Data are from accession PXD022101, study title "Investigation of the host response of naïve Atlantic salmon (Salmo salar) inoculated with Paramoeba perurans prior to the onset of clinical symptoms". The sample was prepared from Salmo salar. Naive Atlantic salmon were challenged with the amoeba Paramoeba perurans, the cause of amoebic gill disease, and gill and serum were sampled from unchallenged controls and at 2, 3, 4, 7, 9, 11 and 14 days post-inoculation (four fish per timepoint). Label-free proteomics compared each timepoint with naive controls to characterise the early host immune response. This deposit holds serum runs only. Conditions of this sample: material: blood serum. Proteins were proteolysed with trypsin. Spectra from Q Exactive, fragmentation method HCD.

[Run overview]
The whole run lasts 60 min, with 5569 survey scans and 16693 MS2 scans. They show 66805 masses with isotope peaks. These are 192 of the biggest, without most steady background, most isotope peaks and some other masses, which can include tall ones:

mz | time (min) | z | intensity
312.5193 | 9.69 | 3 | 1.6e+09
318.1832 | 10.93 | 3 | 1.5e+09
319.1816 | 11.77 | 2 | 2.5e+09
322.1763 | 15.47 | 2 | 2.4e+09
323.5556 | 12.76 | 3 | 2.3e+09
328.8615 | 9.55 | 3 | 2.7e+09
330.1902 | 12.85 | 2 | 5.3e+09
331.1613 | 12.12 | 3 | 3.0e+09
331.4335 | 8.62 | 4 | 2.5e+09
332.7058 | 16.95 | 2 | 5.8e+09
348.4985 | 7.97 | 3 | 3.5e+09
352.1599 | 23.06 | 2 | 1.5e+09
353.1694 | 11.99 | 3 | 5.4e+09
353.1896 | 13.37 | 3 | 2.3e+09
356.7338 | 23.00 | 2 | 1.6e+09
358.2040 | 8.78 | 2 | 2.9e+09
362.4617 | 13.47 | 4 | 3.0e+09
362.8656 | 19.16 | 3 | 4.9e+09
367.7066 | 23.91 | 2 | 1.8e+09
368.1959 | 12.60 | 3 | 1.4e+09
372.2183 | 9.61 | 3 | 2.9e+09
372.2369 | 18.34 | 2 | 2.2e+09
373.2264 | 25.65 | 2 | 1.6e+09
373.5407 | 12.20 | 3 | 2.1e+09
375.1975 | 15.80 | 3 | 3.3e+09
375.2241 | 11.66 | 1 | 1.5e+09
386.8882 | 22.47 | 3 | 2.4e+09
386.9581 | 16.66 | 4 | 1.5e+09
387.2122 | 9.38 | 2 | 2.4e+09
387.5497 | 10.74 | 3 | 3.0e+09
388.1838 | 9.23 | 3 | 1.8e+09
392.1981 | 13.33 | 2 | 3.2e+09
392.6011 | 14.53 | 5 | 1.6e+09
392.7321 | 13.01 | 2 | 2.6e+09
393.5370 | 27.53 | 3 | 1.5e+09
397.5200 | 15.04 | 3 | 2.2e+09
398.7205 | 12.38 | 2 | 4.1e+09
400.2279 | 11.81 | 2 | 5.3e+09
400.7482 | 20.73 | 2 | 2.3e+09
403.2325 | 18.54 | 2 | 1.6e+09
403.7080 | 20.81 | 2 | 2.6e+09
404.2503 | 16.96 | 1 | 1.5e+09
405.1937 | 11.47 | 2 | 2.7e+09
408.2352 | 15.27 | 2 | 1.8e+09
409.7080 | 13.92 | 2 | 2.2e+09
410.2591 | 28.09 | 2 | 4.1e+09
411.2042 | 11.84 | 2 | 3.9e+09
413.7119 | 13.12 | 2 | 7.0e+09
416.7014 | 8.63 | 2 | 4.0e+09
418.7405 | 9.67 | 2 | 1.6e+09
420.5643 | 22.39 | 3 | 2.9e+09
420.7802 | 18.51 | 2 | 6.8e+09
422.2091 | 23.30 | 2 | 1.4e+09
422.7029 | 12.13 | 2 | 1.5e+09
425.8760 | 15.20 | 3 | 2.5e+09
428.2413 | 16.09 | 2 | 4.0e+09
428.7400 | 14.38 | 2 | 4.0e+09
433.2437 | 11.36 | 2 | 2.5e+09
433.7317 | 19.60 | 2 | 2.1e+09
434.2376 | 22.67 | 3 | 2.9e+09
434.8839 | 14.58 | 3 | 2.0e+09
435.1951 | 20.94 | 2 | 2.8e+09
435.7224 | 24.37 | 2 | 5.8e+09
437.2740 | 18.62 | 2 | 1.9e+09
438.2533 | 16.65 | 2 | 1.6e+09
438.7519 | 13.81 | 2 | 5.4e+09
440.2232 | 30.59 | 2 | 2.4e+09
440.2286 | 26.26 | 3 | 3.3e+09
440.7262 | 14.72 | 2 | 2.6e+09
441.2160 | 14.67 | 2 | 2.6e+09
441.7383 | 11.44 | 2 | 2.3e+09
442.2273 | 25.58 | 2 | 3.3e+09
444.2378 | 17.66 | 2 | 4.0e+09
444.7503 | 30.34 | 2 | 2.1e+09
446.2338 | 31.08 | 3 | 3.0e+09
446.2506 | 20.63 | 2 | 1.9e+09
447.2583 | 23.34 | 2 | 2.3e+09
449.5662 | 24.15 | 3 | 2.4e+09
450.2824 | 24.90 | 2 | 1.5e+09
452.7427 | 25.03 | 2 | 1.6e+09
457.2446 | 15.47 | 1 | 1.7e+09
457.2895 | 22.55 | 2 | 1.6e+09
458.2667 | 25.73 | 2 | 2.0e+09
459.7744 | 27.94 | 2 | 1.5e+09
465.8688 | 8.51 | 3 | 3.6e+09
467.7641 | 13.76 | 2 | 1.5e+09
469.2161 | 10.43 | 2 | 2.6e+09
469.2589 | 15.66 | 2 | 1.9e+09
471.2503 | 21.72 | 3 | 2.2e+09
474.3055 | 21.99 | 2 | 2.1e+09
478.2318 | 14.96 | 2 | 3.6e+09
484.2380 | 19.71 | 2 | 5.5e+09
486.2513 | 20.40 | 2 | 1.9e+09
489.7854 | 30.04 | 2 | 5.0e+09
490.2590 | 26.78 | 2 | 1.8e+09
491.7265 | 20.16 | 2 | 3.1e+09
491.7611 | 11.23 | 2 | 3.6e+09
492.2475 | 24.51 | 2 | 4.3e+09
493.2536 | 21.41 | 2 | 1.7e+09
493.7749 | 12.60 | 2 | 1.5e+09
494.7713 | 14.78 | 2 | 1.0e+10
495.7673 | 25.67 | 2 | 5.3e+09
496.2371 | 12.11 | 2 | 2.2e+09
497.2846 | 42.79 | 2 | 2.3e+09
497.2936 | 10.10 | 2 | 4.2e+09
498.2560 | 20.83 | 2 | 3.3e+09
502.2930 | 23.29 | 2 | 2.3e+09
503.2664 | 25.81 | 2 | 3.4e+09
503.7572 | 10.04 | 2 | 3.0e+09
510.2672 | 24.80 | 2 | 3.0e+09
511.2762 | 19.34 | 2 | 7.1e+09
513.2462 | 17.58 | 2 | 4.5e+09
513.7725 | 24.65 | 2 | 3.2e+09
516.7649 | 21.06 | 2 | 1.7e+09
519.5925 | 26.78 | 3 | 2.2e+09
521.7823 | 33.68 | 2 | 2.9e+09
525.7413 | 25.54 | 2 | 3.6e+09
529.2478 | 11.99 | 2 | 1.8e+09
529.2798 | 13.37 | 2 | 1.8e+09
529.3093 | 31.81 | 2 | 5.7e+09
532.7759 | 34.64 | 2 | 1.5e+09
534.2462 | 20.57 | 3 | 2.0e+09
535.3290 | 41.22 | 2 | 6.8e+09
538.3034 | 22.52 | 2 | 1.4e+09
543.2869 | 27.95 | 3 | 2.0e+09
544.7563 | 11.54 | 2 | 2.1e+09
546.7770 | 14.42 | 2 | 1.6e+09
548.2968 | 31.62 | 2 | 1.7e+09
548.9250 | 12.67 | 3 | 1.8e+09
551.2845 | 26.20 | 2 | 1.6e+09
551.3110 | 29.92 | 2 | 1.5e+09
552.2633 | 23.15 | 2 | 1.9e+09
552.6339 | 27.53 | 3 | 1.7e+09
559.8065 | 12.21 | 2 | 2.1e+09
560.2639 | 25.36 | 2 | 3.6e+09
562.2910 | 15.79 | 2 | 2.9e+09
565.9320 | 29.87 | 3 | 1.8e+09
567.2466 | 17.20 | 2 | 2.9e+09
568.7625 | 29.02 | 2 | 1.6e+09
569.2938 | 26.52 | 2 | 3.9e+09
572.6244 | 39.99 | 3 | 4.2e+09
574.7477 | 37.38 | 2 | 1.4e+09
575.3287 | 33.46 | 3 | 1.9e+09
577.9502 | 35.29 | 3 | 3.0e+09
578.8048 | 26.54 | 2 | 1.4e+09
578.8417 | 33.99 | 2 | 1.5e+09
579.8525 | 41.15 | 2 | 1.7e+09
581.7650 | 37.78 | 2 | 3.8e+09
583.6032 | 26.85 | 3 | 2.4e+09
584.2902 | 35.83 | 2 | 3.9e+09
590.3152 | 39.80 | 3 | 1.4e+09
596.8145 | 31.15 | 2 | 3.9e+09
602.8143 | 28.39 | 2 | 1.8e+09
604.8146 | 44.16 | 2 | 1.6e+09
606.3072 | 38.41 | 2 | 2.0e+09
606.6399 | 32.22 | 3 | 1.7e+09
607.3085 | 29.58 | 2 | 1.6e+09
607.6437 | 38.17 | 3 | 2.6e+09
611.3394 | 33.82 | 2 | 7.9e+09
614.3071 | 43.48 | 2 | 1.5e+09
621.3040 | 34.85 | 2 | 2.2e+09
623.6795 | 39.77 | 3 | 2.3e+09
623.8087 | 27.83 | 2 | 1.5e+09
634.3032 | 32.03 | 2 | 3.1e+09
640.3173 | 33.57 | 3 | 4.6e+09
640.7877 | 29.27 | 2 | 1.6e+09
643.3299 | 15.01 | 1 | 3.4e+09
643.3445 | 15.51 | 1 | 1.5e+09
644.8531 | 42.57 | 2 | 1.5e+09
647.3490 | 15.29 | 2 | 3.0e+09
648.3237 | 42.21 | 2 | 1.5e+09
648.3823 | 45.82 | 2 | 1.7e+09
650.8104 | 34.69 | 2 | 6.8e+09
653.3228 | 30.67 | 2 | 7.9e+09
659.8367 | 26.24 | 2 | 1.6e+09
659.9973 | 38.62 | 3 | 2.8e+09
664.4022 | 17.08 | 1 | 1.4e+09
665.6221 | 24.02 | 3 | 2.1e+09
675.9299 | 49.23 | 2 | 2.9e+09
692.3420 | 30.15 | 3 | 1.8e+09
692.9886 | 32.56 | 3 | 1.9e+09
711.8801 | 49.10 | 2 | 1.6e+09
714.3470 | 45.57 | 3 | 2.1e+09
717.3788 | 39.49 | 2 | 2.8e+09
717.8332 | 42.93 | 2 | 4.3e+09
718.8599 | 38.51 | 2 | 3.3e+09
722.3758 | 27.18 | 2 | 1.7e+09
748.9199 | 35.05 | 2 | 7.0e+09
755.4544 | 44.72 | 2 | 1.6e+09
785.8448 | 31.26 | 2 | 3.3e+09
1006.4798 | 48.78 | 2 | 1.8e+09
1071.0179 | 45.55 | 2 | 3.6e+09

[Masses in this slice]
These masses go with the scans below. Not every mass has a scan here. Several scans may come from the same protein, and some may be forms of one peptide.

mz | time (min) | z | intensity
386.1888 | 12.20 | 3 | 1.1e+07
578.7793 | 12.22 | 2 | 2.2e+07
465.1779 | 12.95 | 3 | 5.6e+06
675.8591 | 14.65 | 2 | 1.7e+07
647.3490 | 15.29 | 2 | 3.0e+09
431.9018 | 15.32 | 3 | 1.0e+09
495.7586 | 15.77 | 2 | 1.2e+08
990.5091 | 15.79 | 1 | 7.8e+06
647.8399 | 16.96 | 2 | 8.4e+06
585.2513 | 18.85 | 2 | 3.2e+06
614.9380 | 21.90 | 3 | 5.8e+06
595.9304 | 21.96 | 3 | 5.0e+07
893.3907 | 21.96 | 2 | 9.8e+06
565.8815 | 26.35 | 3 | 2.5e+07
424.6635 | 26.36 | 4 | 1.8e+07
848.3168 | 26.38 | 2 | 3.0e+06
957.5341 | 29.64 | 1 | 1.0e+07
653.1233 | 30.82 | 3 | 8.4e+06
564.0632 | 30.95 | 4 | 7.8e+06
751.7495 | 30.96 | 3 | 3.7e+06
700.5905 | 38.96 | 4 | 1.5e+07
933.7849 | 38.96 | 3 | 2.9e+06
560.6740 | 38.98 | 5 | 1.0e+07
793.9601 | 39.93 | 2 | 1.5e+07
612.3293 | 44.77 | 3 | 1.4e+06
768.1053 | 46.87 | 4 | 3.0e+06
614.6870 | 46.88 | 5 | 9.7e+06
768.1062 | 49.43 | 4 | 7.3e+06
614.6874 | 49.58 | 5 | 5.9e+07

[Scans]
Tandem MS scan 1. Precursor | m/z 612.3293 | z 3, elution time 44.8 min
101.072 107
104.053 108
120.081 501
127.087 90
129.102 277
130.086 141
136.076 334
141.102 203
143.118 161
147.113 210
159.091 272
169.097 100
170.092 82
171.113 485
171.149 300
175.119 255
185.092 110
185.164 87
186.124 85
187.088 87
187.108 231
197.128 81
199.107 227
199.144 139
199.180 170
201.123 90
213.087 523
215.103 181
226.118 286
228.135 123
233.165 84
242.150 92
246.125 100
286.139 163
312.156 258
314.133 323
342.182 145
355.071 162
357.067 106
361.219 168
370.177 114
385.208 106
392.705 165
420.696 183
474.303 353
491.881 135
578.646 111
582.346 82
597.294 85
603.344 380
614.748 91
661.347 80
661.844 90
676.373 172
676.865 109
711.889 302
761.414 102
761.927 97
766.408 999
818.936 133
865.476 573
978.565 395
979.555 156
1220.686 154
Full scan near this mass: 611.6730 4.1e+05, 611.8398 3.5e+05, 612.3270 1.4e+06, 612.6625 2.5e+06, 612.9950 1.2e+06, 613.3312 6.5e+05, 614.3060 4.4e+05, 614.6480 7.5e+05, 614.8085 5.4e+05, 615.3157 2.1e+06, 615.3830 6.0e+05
Assigned peaks:
175.119	y1 +R
361.219	y3 +SV
474.303	y4 +I
603.344	y5 +E
766.408	y6 +Y
865.476	y7 +V
978.565	y8 +L
582.346	y9²⁺ +K[Carbamidomethyl]
1220.686	y10 +G
676.373	y11²⁺ +M
711.889	y12²⁺ +A
818.936	y14²⁺ +DV
578.646	y15³⁺ +P
199.107	b2 +TP
314.133	b3 +D
420.696	b8-NH3²⁺
171.113	a2
286.139	a3
169.097	int SV-H2O
185.092	int PD-CO
187.108	int SV
201.123	int IS
213.087	int PD
215.103	int DV
312.156	int PDV
104.053	M immonium
136.076	Y immonium
ID: TPDVAMGK[Carbamidomethyl]LVYEISVR, probable
Source protein: Albumin 2 (alb2, Q03156) (or a close relative)

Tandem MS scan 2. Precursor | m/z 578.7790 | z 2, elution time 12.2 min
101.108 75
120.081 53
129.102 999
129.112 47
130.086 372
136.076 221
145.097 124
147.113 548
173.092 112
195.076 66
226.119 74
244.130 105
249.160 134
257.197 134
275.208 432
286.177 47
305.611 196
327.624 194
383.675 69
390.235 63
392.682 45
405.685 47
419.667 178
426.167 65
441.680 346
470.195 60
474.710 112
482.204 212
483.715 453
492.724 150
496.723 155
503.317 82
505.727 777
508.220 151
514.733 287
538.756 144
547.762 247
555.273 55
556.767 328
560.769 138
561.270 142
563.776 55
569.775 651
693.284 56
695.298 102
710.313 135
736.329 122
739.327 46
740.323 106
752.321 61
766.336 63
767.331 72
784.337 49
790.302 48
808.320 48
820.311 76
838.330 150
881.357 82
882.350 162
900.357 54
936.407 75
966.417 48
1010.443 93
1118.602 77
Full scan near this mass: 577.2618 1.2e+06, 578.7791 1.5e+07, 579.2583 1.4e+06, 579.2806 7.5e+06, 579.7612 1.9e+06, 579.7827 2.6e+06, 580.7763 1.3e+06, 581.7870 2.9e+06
Assigned peaks:
147.113	y1 +K
275.208	y2 +K
390.235	y3 +D
503.317	y4 +I
173.092	b2 +TA
286.177	b3 +L
767.331	b8
882.350	b9 +D
1010.443	b10 +K
505.727	b10²⁺
129.102	y1-H2O
130.086	y1-NH3
257.197	y2-H2O
496.723	b10-H2O²⁺
145.097	a2
739.327	a8
569.775	parent-H2O²⁺
101.108	K immonium
ID: TALAGSDIDKK with a calcium ion in place of two protons (+37.947 Da); the site is not settled, probable
Source protein: Albumin 2 (alb2, Q03156) (or a close relative)

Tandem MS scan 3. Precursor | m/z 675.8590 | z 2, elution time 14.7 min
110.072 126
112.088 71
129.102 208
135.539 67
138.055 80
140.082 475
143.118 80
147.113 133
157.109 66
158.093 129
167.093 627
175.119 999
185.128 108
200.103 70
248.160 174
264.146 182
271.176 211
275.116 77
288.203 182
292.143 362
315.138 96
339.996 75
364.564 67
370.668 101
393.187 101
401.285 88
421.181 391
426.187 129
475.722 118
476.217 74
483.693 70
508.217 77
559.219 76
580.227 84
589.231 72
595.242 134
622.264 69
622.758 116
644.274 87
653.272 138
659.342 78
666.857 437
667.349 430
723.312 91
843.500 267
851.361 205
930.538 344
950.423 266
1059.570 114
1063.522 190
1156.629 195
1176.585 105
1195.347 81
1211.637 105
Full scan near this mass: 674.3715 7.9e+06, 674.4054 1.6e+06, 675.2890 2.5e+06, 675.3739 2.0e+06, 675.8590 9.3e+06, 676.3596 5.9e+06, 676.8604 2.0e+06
Assigned peaks:
175.119	y1 +R
288.203	y2 +L
401.285	y3 +I
843.500	y7
930.538	y8 +S
1059.570	y9 +E
1156.629	y10 +P
292.143	b2 +H[Carbamidomethyl]P
421.181	b3 +E
508.217	b4 +S
595.242	b5 +S
723.312	b6 +Q
851.361	b7 +Q
426.187	b7²⁺
950.423	b8 +V
475.722	b8²⁺
1063.522	b9 +I
1176.585	b10 +L
157.109	y1-H2O
158.093	y1-NH3
271.176	y2-NH3
167.093	a1
264.146	a2
393.187	a3
666.857	parent-H2O²⁺
667.349	parent-NH3²⁺
110.072	H immonium
112.088	R-NH3 immonium
ID: H[Carbamidomethyl]PESSQQVILR, likely or [Carbamidomethyl]-HPESSQQVILR, unlikely
The doubt is over which residue is modified.
Source protein: Albumin 2 (alb2, Q03156) (or a close relative)

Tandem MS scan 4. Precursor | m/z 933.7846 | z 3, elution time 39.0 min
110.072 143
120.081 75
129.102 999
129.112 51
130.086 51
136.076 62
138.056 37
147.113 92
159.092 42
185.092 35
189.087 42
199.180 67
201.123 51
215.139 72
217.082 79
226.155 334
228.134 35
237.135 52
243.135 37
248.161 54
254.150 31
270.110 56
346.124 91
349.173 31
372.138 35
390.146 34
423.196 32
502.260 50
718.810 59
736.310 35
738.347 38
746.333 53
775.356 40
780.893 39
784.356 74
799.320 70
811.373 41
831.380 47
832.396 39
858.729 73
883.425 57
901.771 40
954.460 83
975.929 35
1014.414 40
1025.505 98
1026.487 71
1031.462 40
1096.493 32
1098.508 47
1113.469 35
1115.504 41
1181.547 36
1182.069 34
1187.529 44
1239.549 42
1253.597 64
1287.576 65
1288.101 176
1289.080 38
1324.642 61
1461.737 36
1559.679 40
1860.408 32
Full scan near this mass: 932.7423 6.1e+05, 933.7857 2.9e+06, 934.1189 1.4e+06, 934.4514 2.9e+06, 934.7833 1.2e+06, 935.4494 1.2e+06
Assigned peaks:
147.113	y1 +K
248.161	y2 +T
784.356	y6
883.425	y7 +V
954.460	y8 +A
1025.505	y9 +A
1253.597	y11 +DI
1324.642	y12 +A
1461.737	y13 +H
780.893	y14²⁺ +V
1096.493	y19²⁺
1181.547	y21²⁺ +GL
1287.576	y23²⁺ +PD
858.729	y23³⁺
226.155	b2 +PK
1239.549	b11
738.347	b13²⁺ +VH
831.380	b15²⁺ +AD
129.102	y1-H2O
130.086	y1-NH3
423.196	int DVHA
110.072	H immonium
120.081	F immonium
136.076	Y immonium
ID: PKPDGLSEHYDVHADIAAVC[Carbamidomethyl]QTFTK, confident
Source protein: Albumin 2 (alb2, Q03156)

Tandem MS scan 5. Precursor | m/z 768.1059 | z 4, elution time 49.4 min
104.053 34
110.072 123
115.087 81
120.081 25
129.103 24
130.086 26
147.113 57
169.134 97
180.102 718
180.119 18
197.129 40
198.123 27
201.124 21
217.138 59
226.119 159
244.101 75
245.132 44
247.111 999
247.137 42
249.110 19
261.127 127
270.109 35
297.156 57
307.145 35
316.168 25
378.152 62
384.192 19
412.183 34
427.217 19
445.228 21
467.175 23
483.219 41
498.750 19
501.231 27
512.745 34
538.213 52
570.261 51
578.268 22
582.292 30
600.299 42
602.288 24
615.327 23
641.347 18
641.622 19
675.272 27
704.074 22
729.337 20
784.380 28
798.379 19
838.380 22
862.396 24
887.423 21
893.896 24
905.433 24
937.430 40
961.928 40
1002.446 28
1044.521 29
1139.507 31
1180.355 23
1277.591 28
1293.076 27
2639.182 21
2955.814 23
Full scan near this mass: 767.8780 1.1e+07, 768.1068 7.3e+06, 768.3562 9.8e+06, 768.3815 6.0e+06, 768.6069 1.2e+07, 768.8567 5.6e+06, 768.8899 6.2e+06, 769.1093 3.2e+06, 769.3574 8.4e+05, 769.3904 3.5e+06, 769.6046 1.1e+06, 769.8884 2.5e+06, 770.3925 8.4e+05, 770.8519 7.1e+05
Assigned peaks:
147.113	y1 +K
307.145	y2 +C[Carbamidomethyl]
467.175	y3 +C[Carbamidomethyl]
538.213	y4 +A
675.272	y5 +H
887.423	y7 +VL
1002.446	y8 +D
1139.507	y9 +H
570.261	y9²⁺
961.928	y16²⁺
641.622	y16³⁺
838.380	y21³⁺
261.127	b2 +IM[Oxidation]
129.103	y1-H2O
130.086	y1-NH3
197.129	b2-CH4SO
104.053	M immonium
110.072	H immonium
120.081	F immonium
ID: IM[Oxidation]PQASFDQLHMVSETVHDVLHAC[Carbamidomethyl]C[Carbamidomethyl]K, probable
Source protein: Albumin 2 (alb2, Q03156) (or a close relative)

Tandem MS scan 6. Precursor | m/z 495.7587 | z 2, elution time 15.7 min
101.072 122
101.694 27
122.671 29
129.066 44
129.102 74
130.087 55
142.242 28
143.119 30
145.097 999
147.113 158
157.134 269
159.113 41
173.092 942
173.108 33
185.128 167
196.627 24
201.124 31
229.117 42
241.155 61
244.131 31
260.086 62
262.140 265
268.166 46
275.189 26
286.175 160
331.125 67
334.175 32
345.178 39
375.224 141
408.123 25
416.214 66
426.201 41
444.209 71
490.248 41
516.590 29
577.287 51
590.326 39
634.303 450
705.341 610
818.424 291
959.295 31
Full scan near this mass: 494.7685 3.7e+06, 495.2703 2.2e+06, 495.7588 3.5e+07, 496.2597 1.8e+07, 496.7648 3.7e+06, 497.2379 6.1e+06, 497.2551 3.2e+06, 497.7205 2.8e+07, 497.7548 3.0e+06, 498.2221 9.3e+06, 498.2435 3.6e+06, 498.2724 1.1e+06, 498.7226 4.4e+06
Compared with scan 2, the neutral mass is about 166.04 Da lighter. Recurring here: scan 2's b2, b3 and y1.
Assigned peaks:
147.113	y1 +K
262.140	y2 +D
375.224	y3 +I
490.248	y4 +D
577.287	y5 +S
634.303	y6 +G
705.341	y7 +A
818.424	y8 +L
173.092	b2 +TA
286.175	b3 +L
129.102	y1-H2O
130.087	y1-NH3
244.131	y2-H2O
268.166	b3-H2O
145.097	a2
101.072	int AG-CO
129.066	int AG
157.134	int AL-CO
185.128	int AL
201.124	int DI-CO
229.117	int DI
260.086	int GSD
331.125	int AGSD
ID: TALAGSDIDK, confident
Source protein: Albumin 2 (alb2, Q03156) (or a close relative)

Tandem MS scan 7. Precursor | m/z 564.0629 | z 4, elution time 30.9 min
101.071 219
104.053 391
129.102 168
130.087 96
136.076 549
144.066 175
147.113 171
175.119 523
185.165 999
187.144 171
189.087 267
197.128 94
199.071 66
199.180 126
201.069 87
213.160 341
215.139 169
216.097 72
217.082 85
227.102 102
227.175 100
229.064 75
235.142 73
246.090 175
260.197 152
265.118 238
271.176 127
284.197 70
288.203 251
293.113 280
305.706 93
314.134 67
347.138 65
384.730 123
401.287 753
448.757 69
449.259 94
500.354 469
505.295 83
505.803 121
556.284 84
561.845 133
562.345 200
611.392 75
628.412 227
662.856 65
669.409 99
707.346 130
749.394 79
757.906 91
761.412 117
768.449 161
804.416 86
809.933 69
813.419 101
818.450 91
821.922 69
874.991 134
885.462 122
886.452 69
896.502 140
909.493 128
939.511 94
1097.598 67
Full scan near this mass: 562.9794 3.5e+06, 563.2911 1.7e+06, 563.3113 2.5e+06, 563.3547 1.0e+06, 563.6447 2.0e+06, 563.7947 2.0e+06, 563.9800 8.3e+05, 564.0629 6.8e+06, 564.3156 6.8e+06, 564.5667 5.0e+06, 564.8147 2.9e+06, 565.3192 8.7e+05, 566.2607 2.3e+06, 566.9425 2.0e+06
Assigned peaks:
175.119	y1 +R
288.203	y2 +L
401.287	y3 +I
500.354	y4 +V
628.412	y5 +Q
818.450	y14²⁺
874.991	y15²⁺ +I
939.511	y16²⁺ +E
213.160	b2 +LV
749.394	b13²⁺
813.419	b14²⁺ +Q
271.176	y2-NH3
611.392	y5-NH3
809.933	y14-NH3²⁺
804.416	b14-H2O²⁺
185.165	a2
189.087	int ES-CO
199.071	int ES-H2O
199.180	int IL-CO
216.097	int SQ
217.082	int ES
227.102	int PE
227.175	int IL
265.118	int YE-CO
293.113	int YE
314.134	int PES
101.071	Q immonium
136.076	Y immonium
ID: LVYEISVRHPESSQQVILR, confident
Source protein: Albumin 2 (alb2, Q03156) (or a close relative)

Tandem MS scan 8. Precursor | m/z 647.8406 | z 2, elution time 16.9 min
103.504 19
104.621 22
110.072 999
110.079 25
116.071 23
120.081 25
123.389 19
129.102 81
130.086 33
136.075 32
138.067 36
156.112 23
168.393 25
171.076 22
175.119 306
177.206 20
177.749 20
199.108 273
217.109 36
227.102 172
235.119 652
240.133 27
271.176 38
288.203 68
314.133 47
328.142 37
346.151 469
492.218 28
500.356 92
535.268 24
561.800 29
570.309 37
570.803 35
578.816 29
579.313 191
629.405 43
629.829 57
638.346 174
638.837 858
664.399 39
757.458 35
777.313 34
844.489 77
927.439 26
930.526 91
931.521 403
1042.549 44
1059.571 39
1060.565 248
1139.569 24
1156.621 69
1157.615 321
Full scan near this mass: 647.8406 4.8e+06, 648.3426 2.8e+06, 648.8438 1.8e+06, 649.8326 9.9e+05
Against scan 7, this peptide measures about 958.56 Da lighter. Recurring here: scan 7's y1, y2 and y4.
Assigned peaks:
175.119	y1 +R
288.203	y2 +L
500.356	y4 +VI
629.405	y5 +Q[Deamidated]
757.458	y6 +Q
844.489	y7 +S
931.521	y8 +S
1060.565	y9 +E
1157.615	y10 +P
579.313	y10²⁺
235.119	b2 +HP
271.176	y2-NH3
1042.549	y9-H2O
570.309	y10-H2O²⁺
570.803	y10-NH3²⁺
217.109	b2-H2O
346.151	b3-H2O
777.313	b7-H2O
638.837	parent-H2O²⁺
199.108	int PE-CO
227.102	int PE
314.133	int PES
110.072	H immonium
ID: HPESSQQ[Deamidated]VILR, probable
Source protein: Albumin 2 (alb2, Q03156) (or a close relative)

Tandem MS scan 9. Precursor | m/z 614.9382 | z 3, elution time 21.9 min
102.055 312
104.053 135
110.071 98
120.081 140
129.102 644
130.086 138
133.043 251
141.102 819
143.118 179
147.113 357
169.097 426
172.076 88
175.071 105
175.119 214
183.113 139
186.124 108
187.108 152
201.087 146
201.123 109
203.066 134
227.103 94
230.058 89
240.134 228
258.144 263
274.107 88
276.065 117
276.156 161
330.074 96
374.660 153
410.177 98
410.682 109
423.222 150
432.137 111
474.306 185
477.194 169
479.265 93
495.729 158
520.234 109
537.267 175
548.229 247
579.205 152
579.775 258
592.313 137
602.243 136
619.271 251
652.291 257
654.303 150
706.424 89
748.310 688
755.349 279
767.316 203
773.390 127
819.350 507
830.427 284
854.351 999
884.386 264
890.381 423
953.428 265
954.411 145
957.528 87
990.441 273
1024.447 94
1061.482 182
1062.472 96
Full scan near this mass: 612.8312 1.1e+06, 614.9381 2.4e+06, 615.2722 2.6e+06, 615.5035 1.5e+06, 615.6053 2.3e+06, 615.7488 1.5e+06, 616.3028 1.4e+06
Assigned peaks:
147.113	y1 +K
276.156	y2 +E
423.222	y3 +F
537.267	y4 +N
652.291	y5 +D
767.316	y6 +D
854.351	y7 +S
953.428	y8 +V
1024.447	y9 +A
186.124	b1 +[Carbamidomethyl]-K
477.194	b3 +MC[Carbamidomethyl]
548.229	b4 +A
619.271	b5 +A
748.310	b6 +E
374.660	b6²⁺
819.350	b7 +A
410.177	b7²⁺
890.381	b8 +A
129.102	y1-H2O
130.086	y1-NH3
258.144	y2-H2O
520.234	y4-NH3
602.243	b5-NH3
169.097	int VS-H2O
175.071	int SD-CO
187.108	int VS
201.087	int AE
203.066	int SD
432.137	int SDDN
102.055	E immonium
104.053	M immonium
120.081	F immonium
133.043	C(cam) immonium
ID: [Carbamidomethyl]-KMC[Carbamidomethyl]AAEAAVSDDNFEK, likely or K[Carbamidomethyl]MC[Carbamidomethyl]AAEAAVSDDNFEK, unlikely
The doubt is over which residue is modified.
Source protein: Albumin 2 (alb2, Q03156)

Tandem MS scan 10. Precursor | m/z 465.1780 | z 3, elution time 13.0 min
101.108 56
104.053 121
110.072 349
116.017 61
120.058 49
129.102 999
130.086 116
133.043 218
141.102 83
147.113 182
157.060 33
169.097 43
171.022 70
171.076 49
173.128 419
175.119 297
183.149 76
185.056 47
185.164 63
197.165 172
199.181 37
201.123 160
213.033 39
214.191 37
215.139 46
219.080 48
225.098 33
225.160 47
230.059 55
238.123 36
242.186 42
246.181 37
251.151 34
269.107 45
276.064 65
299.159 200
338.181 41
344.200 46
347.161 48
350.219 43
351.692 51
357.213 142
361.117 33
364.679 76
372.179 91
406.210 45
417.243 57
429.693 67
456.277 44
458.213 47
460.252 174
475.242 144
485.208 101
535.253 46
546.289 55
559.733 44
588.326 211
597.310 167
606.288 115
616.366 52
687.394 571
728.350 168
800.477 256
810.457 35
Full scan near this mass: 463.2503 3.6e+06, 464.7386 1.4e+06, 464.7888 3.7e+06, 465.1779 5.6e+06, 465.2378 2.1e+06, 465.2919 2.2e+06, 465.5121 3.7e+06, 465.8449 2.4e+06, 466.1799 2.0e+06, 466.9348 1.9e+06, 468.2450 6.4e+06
Assigned peaks:
147.113	y1 +K
246.181	y2 +V
406.210	y3 +C[Carbamidomethyl]
535.253	y4 +E
606.288	y5 +A
372.179	y6²⁺ +H
429.693	y7²⁺ +D
559.733	y9²⁺ +ME
276.064	b2 +C[Carbamidomethyl]D
129.102	y1-H2O
130.086	y1-NH3
485.208	y8-H2O²⁺
133.043	a1
361.117	int AEC[Carbamidomethyl]
101.108	K immonium
104.053	M immonium
110.072	H immonium
ID: C[Carbamidomethyl]DMEDHAEC[Carbamidomethyl]VK, confident
Source protein: Albumin 2 (alb2, Q03156) (or a close relative)

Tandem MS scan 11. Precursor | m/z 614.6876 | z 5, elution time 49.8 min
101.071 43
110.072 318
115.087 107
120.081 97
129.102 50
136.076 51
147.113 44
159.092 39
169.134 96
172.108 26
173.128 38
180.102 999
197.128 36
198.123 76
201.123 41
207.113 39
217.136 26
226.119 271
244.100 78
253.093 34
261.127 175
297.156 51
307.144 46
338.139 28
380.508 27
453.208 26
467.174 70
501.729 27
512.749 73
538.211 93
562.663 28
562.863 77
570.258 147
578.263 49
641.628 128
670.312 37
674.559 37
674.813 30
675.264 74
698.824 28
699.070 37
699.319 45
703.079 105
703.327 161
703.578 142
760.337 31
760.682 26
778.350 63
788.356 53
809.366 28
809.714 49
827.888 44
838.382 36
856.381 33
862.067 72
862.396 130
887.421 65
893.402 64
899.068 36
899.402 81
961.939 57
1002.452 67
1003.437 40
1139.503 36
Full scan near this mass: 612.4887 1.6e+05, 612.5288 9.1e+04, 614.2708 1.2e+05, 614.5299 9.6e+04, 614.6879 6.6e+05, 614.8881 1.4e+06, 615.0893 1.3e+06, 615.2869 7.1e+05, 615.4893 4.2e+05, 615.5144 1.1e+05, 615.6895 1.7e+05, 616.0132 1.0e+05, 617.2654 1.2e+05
Same neutral mass as scan 5, in a different charge state and at about the same time. Shared peaks include that scan's y5, y7, y8, y9, y9²⁺, y16²⁺, y16³⁺ and y21³⁺.
Assigned peaks:
147.113	y1 +K
307.144	y2 +C[Carbamidomethyl]
467.174	y3 +C[Carbamidomethyl]
538.211	y4 +A
675.264	y5 +H
338.139	y5²⁺
788.356	y6 +L
887.421	y7 +V
1002.452	y8 +D
501.729	y8²⁺
1139.503	y9 +H
570.258	y9²⁺
380.508	y9³⁺
670.312	y11²⁺ +TV
778.350	y13²⁺ +SE
827.888	y14²⁺ +V
893.402	y15²⁺ +M
961.939	y16²⁺ +H
641.628	y16³⁺
809.366	y20³⁺
838.382	y21³⁺ +S
862.067	y22³⁺ +A
562.663	y24⁵⁺ +PQ
261.127	b2 +IM[Oxidation]
129.102	y1-H2O
197.128	b2-CH4SO
699.319	b12-H2O²⁺
297.156	int PQA
453.208	int TVHD
101.071	Q immonium
110.072	H immonium
120.081	F immonium
562.863	y24⁵⁺ iso1
862.396	y22³⁺ iso1
ID: IM[Oxidation]PQASFDQLHMVSETVHDVLHAC[Carbamidomethyl]C[Carbamidomethyl]K, confident
Source protein: Albumin 2 (alb2, Q03156) (or a close relative)

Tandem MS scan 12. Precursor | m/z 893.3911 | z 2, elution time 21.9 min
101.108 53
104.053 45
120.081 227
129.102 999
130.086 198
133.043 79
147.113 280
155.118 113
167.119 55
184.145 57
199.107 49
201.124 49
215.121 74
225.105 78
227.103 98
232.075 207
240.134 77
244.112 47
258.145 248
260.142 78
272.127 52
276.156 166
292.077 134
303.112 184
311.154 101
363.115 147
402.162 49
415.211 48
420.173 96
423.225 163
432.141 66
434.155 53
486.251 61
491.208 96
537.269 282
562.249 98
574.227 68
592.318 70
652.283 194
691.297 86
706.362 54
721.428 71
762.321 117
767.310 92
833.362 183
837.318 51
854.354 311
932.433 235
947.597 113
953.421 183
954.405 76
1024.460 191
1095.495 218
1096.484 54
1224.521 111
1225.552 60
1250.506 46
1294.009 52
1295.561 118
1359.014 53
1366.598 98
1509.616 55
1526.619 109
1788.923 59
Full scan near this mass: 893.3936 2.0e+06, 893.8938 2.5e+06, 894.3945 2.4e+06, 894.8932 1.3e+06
Assigned peaks:
147.113	y1 +K
276.156	y2 +E
423.225	y3 +F
537.269	y4 +N
767.310	y6 +DD
854.354	y7 +S
953.421	y8 +V
1024.460	y9 +A
1095.495	y10 +A
1224.521	y11 +E
1295.561	y12 +A
1366.598	y13 +A
260.142	b2 +KM
420.173	b3 +C[Carbamidomethyl]
491.208	b4 +A
562.249	b5 +A
691.297	b6 +E
762.321	b7 +A
833.362	b8 +A
932.433	b9 +V
129.102	y1-H2O
130.086	y1-NH3
258.145	y2-H2O
837.318	y7-NH3
1509.616	y14-NH3
402.162	b3-H2O
101.108	a1
232.075	int C[Carbamidomethyl]A
292.077	int MC[Carbamidomethyl]
303.112	int C[Carbamidomethyl]AA
363.115	int MC[Carbamidomethyl]A
434.155	int MC[Carbamidomethyl]AA
104.053	M immonium
120.081	F immonium
133.043	C(cam) immonium
ID: KMC[Carbamidomethyl]AAEAAVSDDNFEK, confident
Source protein: Albumin 2 (alb2, Q03156)

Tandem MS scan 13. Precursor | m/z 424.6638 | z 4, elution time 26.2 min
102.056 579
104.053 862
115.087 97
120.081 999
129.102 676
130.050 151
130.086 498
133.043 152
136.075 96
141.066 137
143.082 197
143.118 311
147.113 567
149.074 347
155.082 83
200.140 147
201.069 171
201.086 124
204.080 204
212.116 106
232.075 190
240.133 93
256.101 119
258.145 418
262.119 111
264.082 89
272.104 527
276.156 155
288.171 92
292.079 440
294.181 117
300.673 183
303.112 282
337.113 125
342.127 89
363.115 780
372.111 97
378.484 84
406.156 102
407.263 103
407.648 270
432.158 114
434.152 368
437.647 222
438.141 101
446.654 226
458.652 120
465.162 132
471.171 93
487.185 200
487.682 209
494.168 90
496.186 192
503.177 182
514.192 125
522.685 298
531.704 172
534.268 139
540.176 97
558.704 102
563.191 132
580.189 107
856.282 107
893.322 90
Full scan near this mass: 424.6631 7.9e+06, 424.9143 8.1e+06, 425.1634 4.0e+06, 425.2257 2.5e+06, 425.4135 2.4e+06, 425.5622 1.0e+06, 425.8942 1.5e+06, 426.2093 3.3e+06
Assigned peaks:
147.113	y1 +K
276.156	y2 +E
212.116	y3²⁺ +F
446.654	y7²⁺
496.186	y8²⁺ +V
531.704	y9²⁺ +A
292.079	b2 +MC[Carbamidomethyl]
363.115	b3 +A
434.152	b4 +A
563.191	b5 +E
129.102	y1-H2O
130.086	y1-NH3
258.145	y2-H2O
337.113	y5-NH3²⁺
437.647	y7-H2O²⁺
438.141	y7-NH3²⁺
487.185	y8-H2O²⁺
487.682	y8-NH3²⁺
558.704	y10-NH3²⁺
264.082	a2
406.156	a4
115.087	int AA-CO
143.082	int AA
201.086	int AE
204.080	int C[Carbamidomethyl]A-CO
232.075	int C[Carbamidomethyl]A
262.119	int NF
303.112	int C[Carbamidomethyl]AA
102.056	E immonium
104.053	M immonium
120.081	F immonium
133.043	C(cam) immonium
ID: MC[Carbamidomethyl]AAEAAVSDDNFEK, carrying a calcium ion in place of two protons (+37.947 Da) at an undetermined site, probable
Source protein: Albumin 2 (alb2, Q03156)

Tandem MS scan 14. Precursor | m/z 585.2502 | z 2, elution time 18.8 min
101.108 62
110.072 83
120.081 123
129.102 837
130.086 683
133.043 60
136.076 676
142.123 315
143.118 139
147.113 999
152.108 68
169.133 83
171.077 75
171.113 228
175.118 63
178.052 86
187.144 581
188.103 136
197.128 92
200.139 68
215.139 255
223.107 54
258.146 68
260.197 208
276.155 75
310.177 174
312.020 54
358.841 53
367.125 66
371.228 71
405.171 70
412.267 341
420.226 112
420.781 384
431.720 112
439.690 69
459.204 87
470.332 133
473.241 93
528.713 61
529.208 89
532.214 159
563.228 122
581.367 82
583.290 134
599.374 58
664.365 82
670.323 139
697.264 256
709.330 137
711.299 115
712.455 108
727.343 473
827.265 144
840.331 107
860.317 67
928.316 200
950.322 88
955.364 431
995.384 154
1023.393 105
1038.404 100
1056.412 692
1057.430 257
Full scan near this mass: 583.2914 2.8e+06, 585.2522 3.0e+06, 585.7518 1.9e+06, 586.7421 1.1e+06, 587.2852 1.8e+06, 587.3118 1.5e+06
Assigned peaks:
147.113	y1 +K
310.177	y2 +Y
473.241	y3 +Y
711.299	y5 +TD[Cation:Na]
840.331	y6 +E
955.364	y7 +D
1056.412	y8 +T
528.713	y8²⁺
215.139	b2 +IT
459.204	b4 +DE
697.264	b6 +TD[Cation:Na]
860.317	b7 +Y
1023.393	b8 +Y
129.102	y1-H2O
130.086	y1-NH3
1038.404	y8-H2O
197.128	b2-H2O
187.144	a2
101.108	K immonium
136.076	Y immonium
ID: ITDETDYYK + a sodium ion in place of a proton (+21.982 Da) (site open), probable
Source protein: Albumin 2 (alb2, Q03156) (or a close relative)

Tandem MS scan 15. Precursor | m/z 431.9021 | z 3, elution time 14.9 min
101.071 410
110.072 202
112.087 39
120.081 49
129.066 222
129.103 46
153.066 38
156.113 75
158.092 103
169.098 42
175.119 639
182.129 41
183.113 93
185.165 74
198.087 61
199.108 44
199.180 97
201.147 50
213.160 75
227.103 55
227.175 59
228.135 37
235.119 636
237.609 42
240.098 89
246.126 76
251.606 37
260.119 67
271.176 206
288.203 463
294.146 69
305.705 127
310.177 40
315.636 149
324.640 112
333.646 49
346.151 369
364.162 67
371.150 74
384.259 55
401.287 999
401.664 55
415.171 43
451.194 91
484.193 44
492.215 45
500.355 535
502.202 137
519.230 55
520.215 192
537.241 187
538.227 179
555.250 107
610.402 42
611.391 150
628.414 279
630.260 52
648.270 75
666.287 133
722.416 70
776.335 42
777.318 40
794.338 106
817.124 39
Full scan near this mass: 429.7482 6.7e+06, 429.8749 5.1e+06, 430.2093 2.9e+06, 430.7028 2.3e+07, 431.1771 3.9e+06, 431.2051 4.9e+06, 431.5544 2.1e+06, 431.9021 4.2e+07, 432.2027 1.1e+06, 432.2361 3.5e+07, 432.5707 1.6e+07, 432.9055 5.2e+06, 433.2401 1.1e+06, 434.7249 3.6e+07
Against scan 8, this peptide measures about 0.98 Da lighter. Shared peaks include scan 8's b2, y1, y2 and y4. Shifted by that mass: that scan's y5 to 628.414.
Assigned peaks:
175.119	y1 +R
288.203	y2 +L
401.287	y3 +I
201.147	y3²⁺
500.355	y4 +V
628.414	y5 +Q
235.119	b2 +HP
364.162	b3 +E
451.194	b4 +S
538.227	b5 +S
666.287	b6 +Q
333.646	b6²⁺
794.338	b7 +Q
158.092	y1-NH3
271.176	y2-NH3
384.259	y3-NH3
611.391	y5-NH3
346.151	b3-H2O
520.215	b5-H2O
648.270	b6-H2O
324.640	b6-H2O²⁺
776.335	b7-H2O
777.318	b7-NH3
185.165	int VI-CO
199.108	int PE-CO
199.180	int IL-CO
213.160	int VI
227.103	int PE
227.175	int IL
228.135	int QV
101.071	Q immonium
110.072	H immonium
112.087	R-NH3 immonium
ID: HPESSQQVILR, confident
Source protein: Albumin 2 (alb2, Q03156) (or a close relative)

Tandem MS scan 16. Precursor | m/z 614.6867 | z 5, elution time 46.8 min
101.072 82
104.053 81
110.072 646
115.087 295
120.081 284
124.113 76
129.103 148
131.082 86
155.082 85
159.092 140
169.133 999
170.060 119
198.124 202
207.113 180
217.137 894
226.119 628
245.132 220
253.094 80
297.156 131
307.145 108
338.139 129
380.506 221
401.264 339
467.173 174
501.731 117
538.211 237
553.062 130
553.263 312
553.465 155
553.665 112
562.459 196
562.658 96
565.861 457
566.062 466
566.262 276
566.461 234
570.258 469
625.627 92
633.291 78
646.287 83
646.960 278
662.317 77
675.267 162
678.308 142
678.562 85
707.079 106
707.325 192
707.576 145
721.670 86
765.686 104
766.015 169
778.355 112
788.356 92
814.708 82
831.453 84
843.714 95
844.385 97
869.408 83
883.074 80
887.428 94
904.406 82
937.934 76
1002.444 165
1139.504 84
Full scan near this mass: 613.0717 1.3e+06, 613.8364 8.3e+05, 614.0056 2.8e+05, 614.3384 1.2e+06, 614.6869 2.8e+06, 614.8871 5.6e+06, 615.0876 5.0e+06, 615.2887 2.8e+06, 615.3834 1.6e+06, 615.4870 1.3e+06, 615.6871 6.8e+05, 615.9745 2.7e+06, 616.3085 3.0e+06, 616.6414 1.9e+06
The same neutral mass as scan 5, at another charge, but 3 min earlier. A modification may sit on another residue here, which would move the fragments between the two sites. The peaks in common include that scan's y2, y3, y4, y5, y7, y8, y9 and y9²⁺.
Assigned peaks:
307.145	y2 +C[Carbamidomethyl]K
467.173	y3 +C[Carbamidomethyl]
538.211	y4 +A
675.267	y5 +H
338.139	y5²⁺
788.356	y6 +L
887.428	y7 +V
1002.444	y8 +D
501.731	y8²⁺
1139.504	y9 +H
570.258	y9²⁺
380.506	y9³⁺
778.355	y13²⁺
646.960	y16³⁺ +HM[Oxidation]V
765.686	y19³⁺ +DQL
814.708	y20³⁺ +F
843.714	y21³⁺ +S
565.861	y24⁵⁺ +PQA
245.132	b2 +IM
129.103	y1-H2O
217.137	a2
297.156	int PQA
646.287	int PQASFD
101.072	Q immonium
104.053	M immonium
110.072	H immonium
120.081	F immonium
566.062	y24⁵⁺ iso1
566.262	y24⁵⁺ iso2
566.461	y24⁵⁺ iso3
766.015	y19³⁺ iso1
ID: IMPQASFDQLHM[Oxidation]VSETVHDVLHAC[Carbamidomethyl]C[Carbamidomethyl]K, confident
Source protein: Albumin 2 (alb2, Q03156) (or a close relative)

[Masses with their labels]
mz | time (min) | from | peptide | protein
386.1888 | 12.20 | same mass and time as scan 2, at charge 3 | TALAGSDIDKK with a calcium ion in place of two protons (+37.947 Da); the site is not settled | alb2 (or a close relative)
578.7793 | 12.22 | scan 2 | TALAGSDIDKK with a calcium ion in place of two protons (+37.947 Da); the site is not settled | alb2 (or a close relative)
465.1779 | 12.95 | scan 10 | C[Carbamidomethyl]DMEDHAEC[Carbamidomethyl]VK | alb2 (or a close relative)
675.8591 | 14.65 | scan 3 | H[Carbamidomethyl]PESSQQVILR (site uncertain) | alb2 (or a close relative)
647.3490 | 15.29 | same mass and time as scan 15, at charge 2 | HPESSQQVILR | alb2 (or a close relative)
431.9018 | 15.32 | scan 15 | HPESSQQVILR | alb2 (or a close relative)
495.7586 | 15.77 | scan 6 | TALAGSDIDK | alb2 (or a close relative)
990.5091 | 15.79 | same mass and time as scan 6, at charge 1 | TALAGSDIDK | alb2 (or a close relative)
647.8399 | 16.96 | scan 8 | HPESSQQ[Deamidated]VILR | alb2 (or a close relative)
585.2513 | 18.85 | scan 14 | ITDETDYYK + a sodium ion in place of a proton (+21.982 Da) (site open) | alb2 (or a close relative)
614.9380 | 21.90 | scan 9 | [Carbamidomethyl]-KMC[Carbamidomethyl]AAEAAVSDDNFEK (site uncertain) | alb2
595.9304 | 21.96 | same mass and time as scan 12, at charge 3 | KMC[Carbamidomethyl]AAEAAVSDDNFEK | alb2
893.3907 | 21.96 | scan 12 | KMC[Carbamidomethyl]AAEAAVSDDNFEK | alb2
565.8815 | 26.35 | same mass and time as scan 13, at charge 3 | MC[Carbamidomethyl]AAEAAVSDDNFEK, carrying a calcium ion in place of two protons (+37.947 Da) at an undetermined site | alb2
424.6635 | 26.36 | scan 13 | MC[Carbamidomethyl]AAEAAVSDDNFEK + a calcium ion in place of two protons (+37.947 Da) (site open) | alb2
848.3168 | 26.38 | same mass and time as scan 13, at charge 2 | MC[Carbamidomethyl]AAEAAVSDDNFEK with a calcium ion in place of two protons (+37.947 Da) (unlocalised) | alb2
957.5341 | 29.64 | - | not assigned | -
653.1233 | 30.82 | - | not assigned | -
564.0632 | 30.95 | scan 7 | LVYEISVRHPESSQQVILR | alb2 (or a close relative)
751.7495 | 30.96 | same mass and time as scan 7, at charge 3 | LVYEISVRHPESSQQVILR | alb2 (or a close relative)
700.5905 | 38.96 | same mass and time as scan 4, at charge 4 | PKPDGLSEHYDVHADIAAVC[Carbamidomethyl]QTFTK | alb2
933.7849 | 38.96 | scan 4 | PKPDGLSEHYDVHADIAAVC[Carbamidomethyl]QTFTK | alb2
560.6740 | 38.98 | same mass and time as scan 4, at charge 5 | PKPDGLSEHYDVHADIAAVC[Carbamidomethyl]QTFTK | alb2
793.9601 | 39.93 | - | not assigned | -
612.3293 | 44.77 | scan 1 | TPDVAMGK[Carbamidomethyl]LVYEISVR | alb2 (or a close relative)
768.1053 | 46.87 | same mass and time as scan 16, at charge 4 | IMPQASFDQLHM[Oxidation]VSETVHDVLHAC[Carbamidomethyl]C[Carbamidomethyl]K | alb2 (or a close relative)
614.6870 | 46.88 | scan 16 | IMPQASFDQLHM[Oxidation]VSETVHDVLHAC[Carbamidomethyl]C[Carbamidomethyl]K | alb2 (or a close relative)
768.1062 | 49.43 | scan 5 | IM[Oxidation]PQASFDQLHMVSETVHDVLHAC[Carbamidomethyl]C[Carbamidomethyl]K | alb2 (or a close relative)
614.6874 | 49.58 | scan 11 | IM[Oxidation]PQASFDQLHMVSETVHDVLHAC[Carbamidomethyl]C[Carbamidomethyl]K | alb2 (or a close relative)

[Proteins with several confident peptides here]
- Scans 1, 2, 3, 4, 5, 6, 7, 8, 9, 10, 11, 12, 13, 14, 15 and 16: 11 peptides of Albumin 2 (alb2, Q03156). These scans cover residues 317-368, 381-427 and 436-461 of its 608 residues. 8 of the peptides could also come from a close relative.